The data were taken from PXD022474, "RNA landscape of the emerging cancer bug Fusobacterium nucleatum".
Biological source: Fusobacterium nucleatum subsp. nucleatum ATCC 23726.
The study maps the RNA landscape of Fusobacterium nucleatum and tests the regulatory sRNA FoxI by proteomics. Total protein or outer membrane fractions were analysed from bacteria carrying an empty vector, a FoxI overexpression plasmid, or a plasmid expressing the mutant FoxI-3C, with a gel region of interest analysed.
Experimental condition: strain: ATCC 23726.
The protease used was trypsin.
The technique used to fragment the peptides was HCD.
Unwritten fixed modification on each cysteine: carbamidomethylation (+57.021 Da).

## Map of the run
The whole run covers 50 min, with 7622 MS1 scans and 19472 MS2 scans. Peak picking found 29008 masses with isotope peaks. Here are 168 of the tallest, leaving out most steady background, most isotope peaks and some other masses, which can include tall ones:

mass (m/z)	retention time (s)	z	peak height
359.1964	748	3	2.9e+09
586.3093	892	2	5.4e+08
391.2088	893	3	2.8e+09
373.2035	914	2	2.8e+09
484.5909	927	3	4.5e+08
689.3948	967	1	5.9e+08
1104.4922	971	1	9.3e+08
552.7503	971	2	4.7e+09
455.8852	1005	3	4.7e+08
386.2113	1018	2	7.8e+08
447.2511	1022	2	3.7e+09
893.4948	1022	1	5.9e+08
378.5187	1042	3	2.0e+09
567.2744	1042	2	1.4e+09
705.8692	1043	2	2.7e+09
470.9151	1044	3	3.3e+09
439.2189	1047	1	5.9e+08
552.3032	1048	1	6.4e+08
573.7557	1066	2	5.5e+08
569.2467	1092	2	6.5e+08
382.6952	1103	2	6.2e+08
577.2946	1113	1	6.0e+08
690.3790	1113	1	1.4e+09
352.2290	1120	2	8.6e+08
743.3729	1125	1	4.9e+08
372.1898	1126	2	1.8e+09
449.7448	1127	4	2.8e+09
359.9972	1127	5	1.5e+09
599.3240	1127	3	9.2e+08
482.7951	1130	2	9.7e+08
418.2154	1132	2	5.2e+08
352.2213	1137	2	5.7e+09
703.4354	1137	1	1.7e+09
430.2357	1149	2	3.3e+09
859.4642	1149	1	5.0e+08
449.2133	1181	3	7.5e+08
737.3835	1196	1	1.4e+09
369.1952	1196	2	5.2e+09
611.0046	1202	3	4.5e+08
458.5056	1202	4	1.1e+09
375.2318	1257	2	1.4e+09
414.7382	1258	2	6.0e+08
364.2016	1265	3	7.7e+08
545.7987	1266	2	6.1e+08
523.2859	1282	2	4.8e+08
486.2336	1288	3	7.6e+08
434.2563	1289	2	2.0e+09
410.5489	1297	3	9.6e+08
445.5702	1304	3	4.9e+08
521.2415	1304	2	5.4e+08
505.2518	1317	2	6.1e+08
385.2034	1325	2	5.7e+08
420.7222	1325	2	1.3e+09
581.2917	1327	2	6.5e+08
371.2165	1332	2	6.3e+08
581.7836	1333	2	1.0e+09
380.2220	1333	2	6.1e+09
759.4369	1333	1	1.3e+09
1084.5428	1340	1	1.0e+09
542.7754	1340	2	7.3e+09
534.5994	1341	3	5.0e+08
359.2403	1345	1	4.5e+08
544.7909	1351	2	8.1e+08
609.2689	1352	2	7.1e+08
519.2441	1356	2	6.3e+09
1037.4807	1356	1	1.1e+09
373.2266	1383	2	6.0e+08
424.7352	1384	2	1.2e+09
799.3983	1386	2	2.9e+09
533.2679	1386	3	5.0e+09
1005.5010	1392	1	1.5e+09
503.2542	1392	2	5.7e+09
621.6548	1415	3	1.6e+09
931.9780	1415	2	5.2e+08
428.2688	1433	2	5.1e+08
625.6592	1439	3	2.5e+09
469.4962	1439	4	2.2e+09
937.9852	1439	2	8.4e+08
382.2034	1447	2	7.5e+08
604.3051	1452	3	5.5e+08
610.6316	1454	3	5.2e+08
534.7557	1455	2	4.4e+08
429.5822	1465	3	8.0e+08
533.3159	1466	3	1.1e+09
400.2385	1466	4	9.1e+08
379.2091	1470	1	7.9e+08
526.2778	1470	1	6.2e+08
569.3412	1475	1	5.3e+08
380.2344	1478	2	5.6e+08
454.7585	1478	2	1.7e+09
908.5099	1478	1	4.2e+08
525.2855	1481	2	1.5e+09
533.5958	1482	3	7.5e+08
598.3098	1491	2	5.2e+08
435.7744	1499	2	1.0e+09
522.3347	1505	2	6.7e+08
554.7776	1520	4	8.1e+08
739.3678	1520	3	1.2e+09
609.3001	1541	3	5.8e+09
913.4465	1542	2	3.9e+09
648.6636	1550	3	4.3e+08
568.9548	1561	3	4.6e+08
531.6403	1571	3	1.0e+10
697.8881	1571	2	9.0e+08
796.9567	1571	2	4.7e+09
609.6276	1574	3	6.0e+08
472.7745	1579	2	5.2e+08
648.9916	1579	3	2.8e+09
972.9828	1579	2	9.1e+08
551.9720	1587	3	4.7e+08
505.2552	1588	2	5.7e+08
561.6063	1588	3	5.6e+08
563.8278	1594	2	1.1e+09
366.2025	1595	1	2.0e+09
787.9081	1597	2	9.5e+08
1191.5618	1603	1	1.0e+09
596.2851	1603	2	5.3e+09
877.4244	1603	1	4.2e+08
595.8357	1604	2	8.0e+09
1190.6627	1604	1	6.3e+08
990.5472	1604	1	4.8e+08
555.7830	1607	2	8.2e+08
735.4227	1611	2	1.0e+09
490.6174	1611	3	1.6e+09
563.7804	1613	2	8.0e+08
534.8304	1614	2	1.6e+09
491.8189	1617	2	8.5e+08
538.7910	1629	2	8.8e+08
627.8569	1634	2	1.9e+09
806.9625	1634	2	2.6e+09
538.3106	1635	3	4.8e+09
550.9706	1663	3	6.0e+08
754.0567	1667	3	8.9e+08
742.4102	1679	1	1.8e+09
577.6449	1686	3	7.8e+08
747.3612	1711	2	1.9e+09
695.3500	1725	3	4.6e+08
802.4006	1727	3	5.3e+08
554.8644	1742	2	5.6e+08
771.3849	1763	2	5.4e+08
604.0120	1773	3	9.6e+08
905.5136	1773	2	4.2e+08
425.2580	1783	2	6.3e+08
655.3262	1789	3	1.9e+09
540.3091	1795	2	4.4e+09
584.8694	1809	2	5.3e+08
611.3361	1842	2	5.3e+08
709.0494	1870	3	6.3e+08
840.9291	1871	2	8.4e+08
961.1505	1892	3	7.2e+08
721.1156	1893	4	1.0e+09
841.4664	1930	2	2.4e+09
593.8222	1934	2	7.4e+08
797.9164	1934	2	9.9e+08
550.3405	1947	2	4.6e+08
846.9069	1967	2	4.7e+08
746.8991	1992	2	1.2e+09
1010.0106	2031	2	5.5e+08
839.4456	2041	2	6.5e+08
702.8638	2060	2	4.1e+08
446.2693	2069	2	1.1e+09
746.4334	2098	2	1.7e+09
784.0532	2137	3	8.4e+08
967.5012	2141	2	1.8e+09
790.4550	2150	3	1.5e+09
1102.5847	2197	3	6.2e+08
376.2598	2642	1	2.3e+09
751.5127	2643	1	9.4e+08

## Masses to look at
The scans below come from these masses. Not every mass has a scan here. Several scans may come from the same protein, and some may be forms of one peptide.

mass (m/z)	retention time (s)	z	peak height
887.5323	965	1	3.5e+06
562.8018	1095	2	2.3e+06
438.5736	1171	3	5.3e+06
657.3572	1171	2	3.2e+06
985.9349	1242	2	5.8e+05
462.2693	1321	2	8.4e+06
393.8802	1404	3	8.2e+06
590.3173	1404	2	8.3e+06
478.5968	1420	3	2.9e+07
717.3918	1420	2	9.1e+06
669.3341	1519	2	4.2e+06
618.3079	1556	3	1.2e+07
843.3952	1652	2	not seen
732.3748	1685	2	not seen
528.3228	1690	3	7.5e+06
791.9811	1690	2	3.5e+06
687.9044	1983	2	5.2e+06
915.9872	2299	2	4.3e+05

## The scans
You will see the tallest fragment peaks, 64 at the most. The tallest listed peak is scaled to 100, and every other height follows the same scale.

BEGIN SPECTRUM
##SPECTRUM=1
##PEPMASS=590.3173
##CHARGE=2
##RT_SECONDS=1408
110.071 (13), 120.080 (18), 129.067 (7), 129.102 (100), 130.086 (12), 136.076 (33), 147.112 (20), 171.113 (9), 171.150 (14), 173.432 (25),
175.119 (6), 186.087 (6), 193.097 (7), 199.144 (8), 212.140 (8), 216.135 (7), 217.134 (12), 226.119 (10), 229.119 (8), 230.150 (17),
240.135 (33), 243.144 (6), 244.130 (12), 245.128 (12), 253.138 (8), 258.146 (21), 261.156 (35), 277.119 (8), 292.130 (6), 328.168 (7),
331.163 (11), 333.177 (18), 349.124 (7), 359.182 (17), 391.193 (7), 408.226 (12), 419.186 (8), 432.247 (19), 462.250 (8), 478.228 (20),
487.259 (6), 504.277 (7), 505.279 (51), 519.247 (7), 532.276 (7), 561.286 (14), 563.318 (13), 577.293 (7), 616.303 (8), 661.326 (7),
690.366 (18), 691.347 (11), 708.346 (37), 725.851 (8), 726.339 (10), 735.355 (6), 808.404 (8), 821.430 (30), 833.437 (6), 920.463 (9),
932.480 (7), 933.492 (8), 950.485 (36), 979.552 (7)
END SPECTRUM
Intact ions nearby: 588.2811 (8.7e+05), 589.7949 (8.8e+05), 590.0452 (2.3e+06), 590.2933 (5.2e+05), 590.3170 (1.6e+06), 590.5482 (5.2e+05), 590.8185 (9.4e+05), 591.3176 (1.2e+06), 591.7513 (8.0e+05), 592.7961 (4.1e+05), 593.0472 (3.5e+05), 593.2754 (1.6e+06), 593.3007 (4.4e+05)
Top candidate: TKEIFEVGEK
Probability: 99%
Assignments: y1 147.11; y3 333.18; y4 432.25; y5 561.29; y6 708.35; y7 821.43; y8 950.49; b2 230.15; y1-H2O 129.10; y1-NH3 130.09; y2-H2O 258.15; y8-H2O 932.48; b2-H2O 212.14; int. EIFE 519.25; Imm-F 120.08

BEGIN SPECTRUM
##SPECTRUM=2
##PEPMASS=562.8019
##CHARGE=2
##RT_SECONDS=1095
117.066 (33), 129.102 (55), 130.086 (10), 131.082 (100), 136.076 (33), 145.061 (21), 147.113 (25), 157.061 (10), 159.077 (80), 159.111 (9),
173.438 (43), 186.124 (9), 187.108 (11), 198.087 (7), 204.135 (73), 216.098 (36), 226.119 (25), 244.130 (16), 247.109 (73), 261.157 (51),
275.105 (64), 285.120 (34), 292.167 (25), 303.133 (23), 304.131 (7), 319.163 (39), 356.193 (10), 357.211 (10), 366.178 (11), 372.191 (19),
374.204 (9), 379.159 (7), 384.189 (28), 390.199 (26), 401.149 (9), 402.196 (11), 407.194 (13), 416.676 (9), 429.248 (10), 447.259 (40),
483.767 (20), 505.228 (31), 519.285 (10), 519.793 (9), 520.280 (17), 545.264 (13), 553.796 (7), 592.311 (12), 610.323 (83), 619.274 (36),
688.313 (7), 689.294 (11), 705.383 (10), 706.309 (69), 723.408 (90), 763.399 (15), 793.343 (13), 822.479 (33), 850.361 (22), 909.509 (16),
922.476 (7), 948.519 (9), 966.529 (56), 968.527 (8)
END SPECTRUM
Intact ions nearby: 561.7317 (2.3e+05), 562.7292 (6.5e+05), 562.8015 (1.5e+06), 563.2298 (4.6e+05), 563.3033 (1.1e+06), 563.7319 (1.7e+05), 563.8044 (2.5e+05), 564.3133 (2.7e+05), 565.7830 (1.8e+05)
Top candidate: SAGSVIYKDGK
Probability: 99%
Assignments: y1 147.11; y2 204.14; y3 319.16; y4 447.26; y5 610.32; y6 723.41; y7 822.48; y8 909.51; y9 966.53; y9²⁺ 483.77; y10²⁺ 519.29; b2 159.08; b3 216.10; b4 303.13; b5 402.20; y1-H2O 129.10; y1-NH3 130.09; y2-H2O 186.12; y2-NH3 187.11; y4-H2O 429.25; y5-H2O 592.31; y9-H2O 948.52; b3-H2O 198.09; b4-H2O 285.12; b5-H2O 384.19; a2 131.08; a5 374.20; precursor-H2O²⁺ 553.80; int. GS-CO 117.07; int. GS 145.06; int. KD 244.13; int. YK 292.17; int. YKD 407.19; int. IYKD 520.28; Imm-Y 136.08

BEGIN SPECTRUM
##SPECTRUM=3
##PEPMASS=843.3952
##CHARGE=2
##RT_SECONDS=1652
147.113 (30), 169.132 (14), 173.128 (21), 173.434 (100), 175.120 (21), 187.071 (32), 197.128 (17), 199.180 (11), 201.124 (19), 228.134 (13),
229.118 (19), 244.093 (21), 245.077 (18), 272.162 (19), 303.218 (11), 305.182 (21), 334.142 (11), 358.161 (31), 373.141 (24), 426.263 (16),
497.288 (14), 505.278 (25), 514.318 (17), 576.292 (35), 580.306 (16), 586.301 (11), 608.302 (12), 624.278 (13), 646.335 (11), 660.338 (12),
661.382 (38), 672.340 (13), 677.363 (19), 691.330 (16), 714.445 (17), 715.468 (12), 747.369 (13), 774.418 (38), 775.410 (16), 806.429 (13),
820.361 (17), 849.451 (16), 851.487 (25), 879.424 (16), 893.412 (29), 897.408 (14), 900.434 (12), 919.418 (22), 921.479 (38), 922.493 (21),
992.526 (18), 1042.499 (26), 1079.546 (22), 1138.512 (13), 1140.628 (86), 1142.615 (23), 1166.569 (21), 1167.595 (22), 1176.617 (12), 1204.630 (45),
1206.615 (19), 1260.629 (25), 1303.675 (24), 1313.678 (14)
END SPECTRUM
Top candidate: ADGEFSSAFGANNIASK
Probability: 98%
Assignments: y1 147.11; y3 305.18; y8 774.42; y9 921.48; y10 992.53; y11 1079.55; y12 1166.57; b2 187.07; b3 244.09; b4 373.14

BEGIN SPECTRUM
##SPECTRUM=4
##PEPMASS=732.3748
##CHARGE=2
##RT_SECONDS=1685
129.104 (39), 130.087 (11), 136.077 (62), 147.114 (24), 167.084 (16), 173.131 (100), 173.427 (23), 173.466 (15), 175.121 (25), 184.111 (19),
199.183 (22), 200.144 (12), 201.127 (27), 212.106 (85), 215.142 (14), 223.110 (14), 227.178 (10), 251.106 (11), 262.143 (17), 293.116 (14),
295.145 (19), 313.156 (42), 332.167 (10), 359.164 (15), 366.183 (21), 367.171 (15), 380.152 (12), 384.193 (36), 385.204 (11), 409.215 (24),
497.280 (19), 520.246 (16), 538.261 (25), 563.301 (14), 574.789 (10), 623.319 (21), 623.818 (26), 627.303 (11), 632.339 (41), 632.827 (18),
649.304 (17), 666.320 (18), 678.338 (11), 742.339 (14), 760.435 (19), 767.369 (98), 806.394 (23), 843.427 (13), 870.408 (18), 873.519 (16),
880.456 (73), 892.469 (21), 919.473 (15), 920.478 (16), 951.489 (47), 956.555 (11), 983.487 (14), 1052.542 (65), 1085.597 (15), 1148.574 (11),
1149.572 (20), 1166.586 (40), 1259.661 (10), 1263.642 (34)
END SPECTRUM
Top candidate: SIPNTAITQEFDK
Probability: 99%
Assignments: y1 147.11; y2 262.14; y3 409.22; y4 538.26; y5 666.32; y6 767.37; y7 880.46; y8 951.49; y9 1052.54; y10 1166.59; y11 1263.64; b2 201.13; y1-H2O 129.10; y1-NH3 130.09; y4-H2O 520.25; y10-H2O 1148.57; y10-H2O²⁺ 574.79; y11-H2O²⁺ 623.32; a2 173.13; int. PN-CO 184.11; int. PN 212.11; int. IT 215.14; int. PNT-H2O 295.15; int. PNT 313.16; int. TQE 359.16; int. PNTA 384.19; int. PNTAI 497.28; y11-H2O²⁺ M+1 623.82

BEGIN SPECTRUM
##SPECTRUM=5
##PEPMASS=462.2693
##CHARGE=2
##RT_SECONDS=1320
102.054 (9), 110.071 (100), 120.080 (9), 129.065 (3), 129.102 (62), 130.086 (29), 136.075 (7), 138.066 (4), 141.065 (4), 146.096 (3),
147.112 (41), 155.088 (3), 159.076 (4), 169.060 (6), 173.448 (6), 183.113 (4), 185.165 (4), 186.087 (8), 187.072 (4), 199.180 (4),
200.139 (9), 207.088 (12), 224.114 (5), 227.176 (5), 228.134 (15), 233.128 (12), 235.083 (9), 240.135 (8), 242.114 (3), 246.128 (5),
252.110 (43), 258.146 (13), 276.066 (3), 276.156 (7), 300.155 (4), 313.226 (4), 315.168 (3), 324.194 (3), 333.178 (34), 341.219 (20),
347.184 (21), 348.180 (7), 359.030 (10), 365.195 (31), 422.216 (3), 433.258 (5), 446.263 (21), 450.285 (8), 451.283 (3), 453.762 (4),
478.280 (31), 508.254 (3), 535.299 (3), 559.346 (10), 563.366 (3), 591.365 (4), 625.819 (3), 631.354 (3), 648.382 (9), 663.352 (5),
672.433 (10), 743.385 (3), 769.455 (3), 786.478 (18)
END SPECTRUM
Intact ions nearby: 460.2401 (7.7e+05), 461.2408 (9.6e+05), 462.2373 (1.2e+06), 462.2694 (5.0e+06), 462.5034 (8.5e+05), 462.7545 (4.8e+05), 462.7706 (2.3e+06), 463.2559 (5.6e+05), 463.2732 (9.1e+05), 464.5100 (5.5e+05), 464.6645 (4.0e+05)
Top candidate: HNLLIGEK
Probability: 99%
Assignments: y1 147.11; y2 276.16; y3 333.18; y4 446.26; y5 559.35; y6 672.43; y7 786.48; b2 252.11; b3 365.20; b4 478.28; b5 591.37; b6 648.38; y1-H2O 129.10; y1-NH3 130.09; y2-H2O 258.15; y3-H2O 315.17; y7-NH3 769.46; b2-NH3 235.08; b3-H2O 347.18; b6-NH3 631.35; a2 224.11; a4 450.29; a5 563.37; precursor-NH3²⁺ 453.76; int. GE-CO 159.08; int. GE-H2O 169.06; int. GE 187.07; int. LL-CO 199.18; int. NL-CO 200.14; int. LL 227.18; int. NL 228.13; int. IGE 300.16; int. NLL 341.22; Imm-E 102.05; Imm-H 110.07

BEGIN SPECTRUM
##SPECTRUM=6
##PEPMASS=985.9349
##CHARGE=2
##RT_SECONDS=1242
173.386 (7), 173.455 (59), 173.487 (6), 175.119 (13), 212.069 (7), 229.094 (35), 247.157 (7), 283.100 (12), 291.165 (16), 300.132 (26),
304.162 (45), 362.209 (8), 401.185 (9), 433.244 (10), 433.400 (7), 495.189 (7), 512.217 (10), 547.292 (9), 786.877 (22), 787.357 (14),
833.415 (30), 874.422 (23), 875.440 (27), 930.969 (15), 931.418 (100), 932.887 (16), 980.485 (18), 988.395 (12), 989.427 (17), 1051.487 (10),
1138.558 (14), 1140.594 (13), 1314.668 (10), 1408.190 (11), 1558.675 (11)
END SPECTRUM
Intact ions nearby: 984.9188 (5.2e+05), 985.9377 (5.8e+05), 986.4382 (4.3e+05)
Top candidate: NNATEESSSAFGTQNAASGK
Probability: 99%
Assignments: y3 291.17; y4 362.21; y5 433.24; y6 547.29; y9 833.42; y10 980.49; y12 1138.56; b2 229.09; b3 300.13; b4 401.19; b2-NH3 212.07; b5-H2O 512.22

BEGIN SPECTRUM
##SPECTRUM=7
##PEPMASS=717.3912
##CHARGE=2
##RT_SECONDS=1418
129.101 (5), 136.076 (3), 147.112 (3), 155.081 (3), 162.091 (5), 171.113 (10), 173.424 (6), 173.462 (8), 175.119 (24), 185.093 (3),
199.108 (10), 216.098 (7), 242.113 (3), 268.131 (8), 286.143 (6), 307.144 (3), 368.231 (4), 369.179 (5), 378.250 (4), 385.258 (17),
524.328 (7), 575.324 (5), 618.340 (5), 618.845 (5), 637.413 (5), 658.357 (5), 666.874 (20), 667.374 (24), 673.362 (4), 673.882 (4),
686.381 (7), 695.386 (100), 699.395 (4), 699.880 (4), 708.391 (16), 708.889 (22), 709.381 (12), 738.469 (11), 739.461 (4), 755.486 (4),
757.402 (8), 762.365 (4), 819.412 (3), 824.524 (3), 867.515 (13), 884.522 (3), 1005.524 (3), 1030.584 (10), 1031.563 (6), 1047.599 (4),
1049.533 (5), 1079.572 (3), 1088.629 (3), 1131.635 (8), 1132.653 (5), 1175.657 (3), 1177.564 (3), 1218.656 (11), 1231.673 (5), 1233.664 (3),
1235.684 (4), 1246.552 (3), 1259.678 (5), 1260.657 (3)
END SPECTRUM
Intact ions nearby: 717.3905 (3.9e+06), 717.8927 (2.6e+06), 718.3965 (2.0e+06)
Top candidate: TPSTYETIRPLR
Probability: 99%
Assignments: y1 175.12; y3 385.26; y6 755.49; y6²⁺ 378.25; y7 884.52; y8 1047.60; y10 1235.68; y10²⁺ 618.34; y11²⁺ 666.87; b2 199.11; b3 286.14; b9 1049.53; b11 1259.68; y3-NH3 368.23; y4-NH3 524.33; y5-NH3 637.41; y6-NH3 738.47; y7-NH3 867.52; y8-NH3 1030.58; y9-NH3 1131.64; y10-NH3 1218.66; y11-NH3²⁺ 658.36; b3-H2O 268.13; b4-H2O 369.18; a2 171.11; a11 1231.67; precursor-H2O²⁺ 708.39; precursor-NH3²⁺ 708.89; int. PS 185.09; Imm-Y 136.08; y10²⁺ M+1 618.85; y11²⁺ M+1 667.37

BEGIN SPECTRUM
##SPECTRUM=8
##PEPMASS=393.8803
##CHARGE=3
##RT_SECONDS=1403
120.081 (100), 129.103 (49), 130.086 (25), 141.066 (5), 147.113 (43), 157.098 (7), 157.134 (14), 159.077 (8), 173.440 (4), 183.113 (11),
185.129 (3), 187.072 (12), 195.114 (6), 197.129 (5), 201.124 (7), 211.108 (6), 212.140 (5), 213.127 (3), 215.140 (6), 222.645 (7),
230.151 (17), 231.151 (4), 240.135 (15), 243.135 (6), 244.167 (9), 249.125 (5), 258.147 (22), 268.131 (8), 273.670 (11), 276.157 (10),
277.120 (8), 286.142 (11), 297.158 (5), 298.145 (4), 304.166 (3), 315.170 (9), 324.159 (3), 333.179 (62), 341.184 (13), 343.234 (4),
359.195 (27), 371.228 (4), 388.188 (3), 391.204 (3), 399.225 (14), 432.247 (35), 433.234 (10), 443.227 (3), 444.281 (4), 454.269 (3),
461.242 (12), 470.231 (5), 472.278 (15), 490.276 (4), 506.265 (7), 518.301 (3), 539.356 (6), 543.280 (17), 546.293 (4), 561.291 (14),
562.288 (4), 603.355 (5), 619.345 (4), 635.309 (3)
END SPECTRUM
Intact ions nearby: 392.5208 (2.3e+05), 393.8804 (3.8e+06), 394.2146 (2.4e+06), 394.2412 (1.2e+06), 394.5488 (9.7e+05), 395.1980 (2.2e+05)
The same neutral mass as scan 1, in a different charge state and at about the same time. Shared peaks include that scan's b2, y1, y3, y4 and y5.
Top candidate: TKEIFEVGEK
Probability: 99%
Assignments: y1 147.11; y2 276.16; y3 333.18; y4 432.25; y5 561.29; b2 230.15; b3 359.20; b4 472.28; b5 619.35; y1-H2O 129.10; y1-NH3 130.09; y2-H2O 258.15; y3-H2O 315.17; y5-H2O 543.28; b2-H2O 212.14; b2-NH3 213.13; b3-H2O 341.18; b4-H2O 454.27; a4 444.28; int. VG 157.10; int. GE-CO 159.08; int. GE 187.07; int. EI-CO 215.14; int. EI 243.14; int. FE-CO 249.13; int. EVG-H2O 268.13; int. FE 277.12; int. EVG 286.14; int. KEI 371.23; int. KEIF 518.30; Imm-F 120.08

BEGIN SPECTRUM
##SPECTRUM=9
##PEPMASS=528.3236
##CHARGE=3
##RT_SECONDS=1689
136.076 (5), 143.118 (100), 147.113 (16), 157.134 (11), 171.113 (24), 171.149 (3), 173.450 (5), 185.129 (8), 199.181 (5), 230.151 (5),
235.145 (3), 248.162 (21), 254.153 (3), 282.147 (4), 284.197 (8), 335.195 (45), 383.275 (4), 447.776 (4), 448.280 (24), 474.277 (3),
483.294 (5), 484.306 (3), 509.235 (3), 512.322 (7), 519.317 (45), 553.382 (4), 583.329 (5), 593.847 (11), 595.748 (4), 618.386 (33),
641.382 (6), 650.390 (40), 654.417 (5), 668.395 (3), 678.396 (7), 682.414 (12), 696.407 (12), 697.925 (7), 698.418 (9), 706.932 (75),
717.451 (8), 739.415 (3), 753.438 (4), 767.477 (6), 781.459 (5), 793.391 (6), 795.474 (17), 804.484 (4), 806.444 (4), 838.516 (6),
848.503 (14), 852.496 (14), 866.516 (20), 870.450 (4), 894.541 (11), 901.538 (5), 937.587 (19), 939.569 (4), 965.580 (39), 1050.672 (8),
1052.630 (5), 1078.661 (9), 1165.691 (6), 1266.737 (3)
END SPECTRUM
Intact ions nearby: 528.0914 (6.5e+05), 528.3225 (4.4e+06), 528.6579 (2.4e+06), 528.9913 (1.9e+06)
Top candidate: GIILREPSVVAISTK
Probability: 99%
Assignments: y1 147.11; y2 248.16; y3 335.20; y4 448.28; y5 519.32; y6 618.39; y7 717.45; y8 804.48; y9 901.54; y11²⁺ 593.85; y12²⁺ 650.39; y13²⁺ 706.93; b2 171.11; b3 284.20; b5 553.38; b6 682.41; b8 866.52; b9 965.58; b9²⁺ 483.29; b13²⁺ 668.40; y2-H2O 230.15; y12-H2O²⁺ 641.38; y13-H2O²⁺ 697.93; y13-NH3²⁺ 698.42; b8-H2O 848.50; a2 143.12; a8 838.52; a9 937.59; int. AI-CO 157.13; int. AI 185.13; int. ILR 383.28; int. ILRE 512.32

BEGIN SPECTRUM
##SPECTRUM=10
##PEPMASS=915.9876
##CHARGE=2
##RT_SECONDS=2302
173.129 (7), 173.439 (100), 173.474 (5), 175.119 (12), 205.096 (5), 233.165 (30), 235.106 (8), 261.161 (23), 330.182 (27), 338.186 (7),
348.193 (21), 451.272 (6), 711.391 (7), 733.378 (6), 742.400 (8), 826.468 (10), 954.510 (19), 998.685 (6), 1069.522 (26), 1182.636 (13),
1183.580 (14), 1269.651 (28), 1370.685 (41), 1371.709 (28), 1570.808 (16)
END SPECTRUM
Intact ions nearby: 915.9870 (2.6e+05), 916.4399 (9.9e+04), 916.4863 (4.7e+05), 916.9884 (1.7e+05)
Top candidate: IFSITSIDENFLLYR
Probability: 99%
Assignments: y1 175.12; y2 338.19; y3 451.27; y7 954.51; y8 1069.52; y9 1182.64; y10 1269.65; y11 1370.69; y12²⁺ 742.40; y13 1570.81; b2 261.16; b3 348.19; y12-H2O²⁺ 733.38; b3-H2O 330.18; a2 233.17; int. FS 235.11

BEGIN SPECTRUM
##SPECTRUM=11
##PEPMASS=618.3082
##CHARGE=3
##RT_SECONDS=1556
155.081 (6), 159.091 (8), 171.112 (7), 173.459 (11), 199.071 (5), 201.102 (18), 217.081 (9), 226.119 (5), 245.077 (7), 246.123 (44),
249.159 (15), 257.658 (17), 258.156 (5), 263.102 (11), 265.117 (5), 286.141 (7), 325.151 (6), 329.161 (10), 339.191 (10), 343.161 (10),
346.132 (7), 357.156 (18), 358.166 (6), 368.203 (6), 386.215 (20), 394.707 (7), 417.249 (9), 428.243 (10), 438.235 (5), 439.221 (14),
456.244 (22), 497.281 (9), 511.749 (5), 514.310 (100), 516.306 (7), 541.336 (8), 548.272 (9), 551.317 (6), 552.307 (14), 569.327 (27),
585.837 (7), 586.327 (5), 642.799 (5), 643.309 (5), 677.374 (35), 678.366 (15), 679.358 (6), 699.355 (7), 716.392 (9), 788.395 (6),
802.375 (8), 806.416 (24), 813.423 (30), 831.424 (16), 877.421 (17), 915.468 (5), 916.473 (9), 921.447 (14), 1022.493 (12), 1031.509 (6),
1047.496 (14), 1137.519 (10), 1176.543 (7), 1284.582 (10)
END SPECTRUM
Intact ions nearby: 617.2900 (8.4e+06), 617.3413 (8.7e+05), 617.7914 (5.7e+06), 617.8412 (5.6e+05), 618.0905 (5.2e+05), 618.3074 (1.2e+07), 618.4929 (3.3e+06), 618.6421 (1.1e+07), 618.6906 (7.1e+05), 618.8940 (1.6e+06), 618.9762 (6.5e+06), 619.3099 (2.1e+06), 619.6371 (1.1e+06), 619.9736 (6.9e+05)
Top candidate: unassigned

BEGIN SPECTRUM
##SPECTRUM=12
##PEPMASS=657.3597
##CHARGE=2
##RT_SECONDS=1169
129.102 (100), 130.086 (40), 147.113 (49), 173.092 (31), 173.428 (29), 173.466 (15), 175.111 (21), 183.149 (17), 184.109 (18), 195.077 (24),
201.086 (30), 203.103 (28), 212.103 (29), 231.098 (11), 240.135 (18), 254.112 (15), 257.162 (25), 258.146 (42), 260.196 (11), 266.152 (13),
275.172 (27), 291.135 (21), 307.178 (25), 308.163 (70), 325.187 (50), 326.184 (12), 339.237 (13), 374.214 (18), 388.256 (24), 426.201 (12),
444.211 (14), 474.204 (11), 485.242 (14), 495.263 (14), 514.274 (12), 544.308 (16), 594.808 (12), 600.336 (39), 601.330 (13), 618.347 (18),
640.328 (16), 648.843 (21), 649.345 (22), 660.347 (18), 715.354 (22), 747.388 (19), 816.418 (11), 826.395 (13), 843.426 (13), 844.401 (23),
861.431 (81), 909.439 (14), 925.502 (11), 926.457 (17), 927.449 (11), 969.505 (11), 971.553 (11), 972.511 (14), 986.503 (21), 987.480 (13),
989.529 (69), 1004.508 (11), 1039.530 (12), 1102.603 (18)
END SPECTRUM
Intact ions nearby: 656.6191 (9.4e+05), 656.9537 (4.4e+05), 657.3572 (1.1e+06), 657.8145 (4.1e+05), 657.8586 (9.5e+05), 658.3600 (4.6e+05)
Top candidate: NPLKNETELQK
Probability: 99%
Assignments: y1 147.11; y2 275.17; y3 388.26; y5 618.35; y6 747.39; y7 861.43; y8 989.53; y8²⁺ 495.26; y9 1102.60; y10²⁺ 600.34; b2 212.10; b3 325.19; b8 926.46; y1-H2O 129.10; y1-NH3 130.09; y2-H2O 257.16; y2-NH3 258.15; y7-H2O 843.43; y7-NH3 844.40; b2-NH3 195.08; b3-H2O 307.18; b3-NH3 308.16; b8-NH3 909.44; a2 184.11; precursor-NH3²⁺ 648.84; int. ET-CO 203.10; int. ET 231.10; int. PLK 339.24; precursor-NH3²⁺ M+1 649.35

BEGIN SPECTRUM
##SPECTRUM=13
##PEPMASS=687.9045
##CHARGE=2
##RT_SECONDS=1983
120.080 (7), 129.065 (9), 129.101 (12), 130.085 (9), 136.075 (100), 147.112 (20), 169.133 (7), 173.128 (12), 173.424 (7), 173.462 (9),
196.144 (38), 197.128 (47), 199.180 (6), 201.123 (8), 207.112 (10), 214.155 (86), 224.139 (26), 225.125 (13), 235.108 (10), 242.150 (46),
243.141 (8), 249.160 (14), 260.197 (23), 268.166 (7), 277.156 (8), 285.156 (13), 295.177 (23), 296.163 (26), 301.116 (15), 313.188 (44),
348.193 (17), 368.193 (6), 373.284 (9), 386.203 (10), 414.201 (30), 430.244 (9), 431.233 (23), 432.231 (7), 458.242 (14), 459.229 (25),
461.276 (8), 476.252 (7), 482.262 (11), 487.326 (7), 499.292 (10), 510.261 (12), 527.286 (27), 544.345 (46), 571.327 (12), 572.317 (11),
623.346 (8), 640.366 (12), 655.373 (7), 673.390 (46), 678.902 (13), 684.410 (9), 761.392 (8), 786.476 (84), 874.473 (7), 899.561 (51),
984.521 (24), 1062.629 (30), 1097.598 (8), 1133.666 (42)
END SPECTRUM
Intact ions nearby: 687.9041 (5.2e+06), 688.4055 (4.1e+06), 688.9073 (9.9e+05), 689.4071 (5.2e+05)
Top candidate: QLAYIIEGNILK
Probability: 99%
Assignments: y1 147.11; y2 260.20; y3 373.28; y4 487.33; y5 544.35; y6 673.39; y7 786.48; y8 899.56; y9 1062.63; y10 1133.67; b2 242.15; b3 313.19; b4 476.25; y1-H2O 129.10; y1-NH3 130.09; y6-H2O 655.37; b2-H2O 224.14; b2-NH3 225.13; b3-H2O 295.18; b3-NH3 296.16; b4-H2O 458.24; b4-NH3 459.23; b5-H2O 571.33; b5-NH3 572.32; b6-H2O 684.41; b9-H2O 984.52; b10-H2O 1097.60; a2 214.16; precursor-H2O²⁺ 678.90; int. AY-CO 207.11; int. AY 235.11; int. YI-CO 249.16; int. YI 277.16; int. GNI 285.16; int. EGN 301.12; int. LAY 348.19; int. IEGN 414.20; int. LAYI 461.28; Imm-Y 136.08

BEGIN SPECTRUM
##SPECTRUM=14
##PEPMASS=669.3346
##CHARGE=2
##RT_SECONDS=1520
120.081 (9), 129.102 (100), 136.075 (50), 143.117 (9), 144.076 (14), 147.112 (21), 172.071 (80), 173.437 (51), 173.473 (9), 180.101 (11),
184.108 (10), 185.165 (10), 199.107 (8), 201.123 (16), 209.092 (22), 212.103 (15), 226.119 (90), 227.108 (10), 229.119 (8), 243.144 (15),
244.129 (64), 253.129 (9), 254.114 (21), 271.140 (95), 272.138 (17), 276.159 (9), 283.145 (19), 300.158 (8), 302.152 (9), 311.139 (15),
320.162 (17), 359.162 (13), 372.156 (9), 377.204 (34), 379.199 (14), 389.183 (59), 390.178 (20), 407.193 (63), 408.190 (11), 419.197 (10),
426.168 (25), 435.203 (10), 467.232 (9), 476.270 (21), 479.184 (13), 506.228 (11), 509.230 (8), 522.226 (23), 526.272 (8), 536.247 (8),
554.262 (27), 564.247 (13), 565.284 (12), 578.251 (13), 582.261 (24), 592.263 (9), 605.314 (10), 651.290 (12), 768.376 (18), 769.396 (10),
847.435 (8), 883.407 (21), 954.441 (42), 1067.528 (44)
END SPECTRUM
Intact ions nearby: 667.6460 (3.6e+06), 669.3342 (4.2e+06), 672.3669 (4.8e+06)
Top candidate: NGVIADYEVTEK
Probability: 99%
Assignments: y1 147.11; y2 276.16; y3 377.20; y4 476.27; y5 605.31; y6 768.38; y7 883.41; y8 954.44; y9 1067.53; b2 172.07; b3 271.14; y1-H2O 129.10; b3-H2O 253.13; b3-NH3 254.11; a2 144.08; a3 243.14; Imm-Y 136.08

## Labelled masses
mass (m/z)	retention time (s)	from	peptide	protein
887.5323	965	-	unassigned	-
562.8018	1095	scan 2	SAGSVIYKDGK	MORN repeat protein (D5RAX9)
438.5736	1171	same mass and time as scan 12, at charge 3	NPLKNETELQK	MORN repeat protein (D5RAX9)
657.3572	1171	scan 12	NPLKNETELQK	MORN repeat protein (D5RAX9)
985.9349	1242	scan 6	NNATEESSSAFGTQNAASGK	Hep/Hag repeat protein (D5RFW5)
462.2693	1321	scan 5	HNLLIGEK	ppx
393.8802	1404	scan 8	TKEIFEVGEK	ppx
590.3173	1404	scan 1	TKEIFEVGEK	ppx
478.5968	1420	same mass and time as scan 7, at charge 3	TPSTYETIRPLR	ppx
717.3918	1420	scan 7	TPSTYETIRPLR	ppx
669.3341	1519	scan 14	NGVIADYEVTEK	ppx
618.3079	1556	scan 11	unassigned	-
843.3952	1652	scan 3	ADGEFSSAFGANNIASK	Hep/Hag repeat protein (D5RFW5)
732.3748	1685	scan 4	SIPNTAITQEFDK	MORN repeat protein (D5RAX9)
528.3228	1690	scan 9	GIILREPSVVAISTK	ppx
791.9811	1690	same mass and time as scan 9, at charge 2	GIILREPSVVAISTK	ppx
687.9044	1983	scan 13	QLAYIIEGNILK	MORN repeat protein (D5RAX9)
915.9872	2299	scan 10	IFSITSIDENFLLYR	MORN repeat protein (D5RAX9)

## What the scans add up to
- Scans 1, 5, 7, 8, 9 and 14: 5 peptides of Cell shape-determining protein MreB (ppx, D5RDX3). These scans cover residues 39-63, 71-94 and 210-217 of its 354 residues.
- Scans 2, 4, 10, 12 and 13: 5 peptides of MORN repeat protein (HMPREF0397_0364, D5RAX9). These scans cover residues 21-31, 93-105, 112-126, 155-166 and 209-219 of its 504 residues.
- Scans 3 and 6: 2 peptides of Hep/Hag repeat protein (HMPREF0397_2100, D5RFW5). These scans cover residues 228-244 and 352-371 of its 610 residues.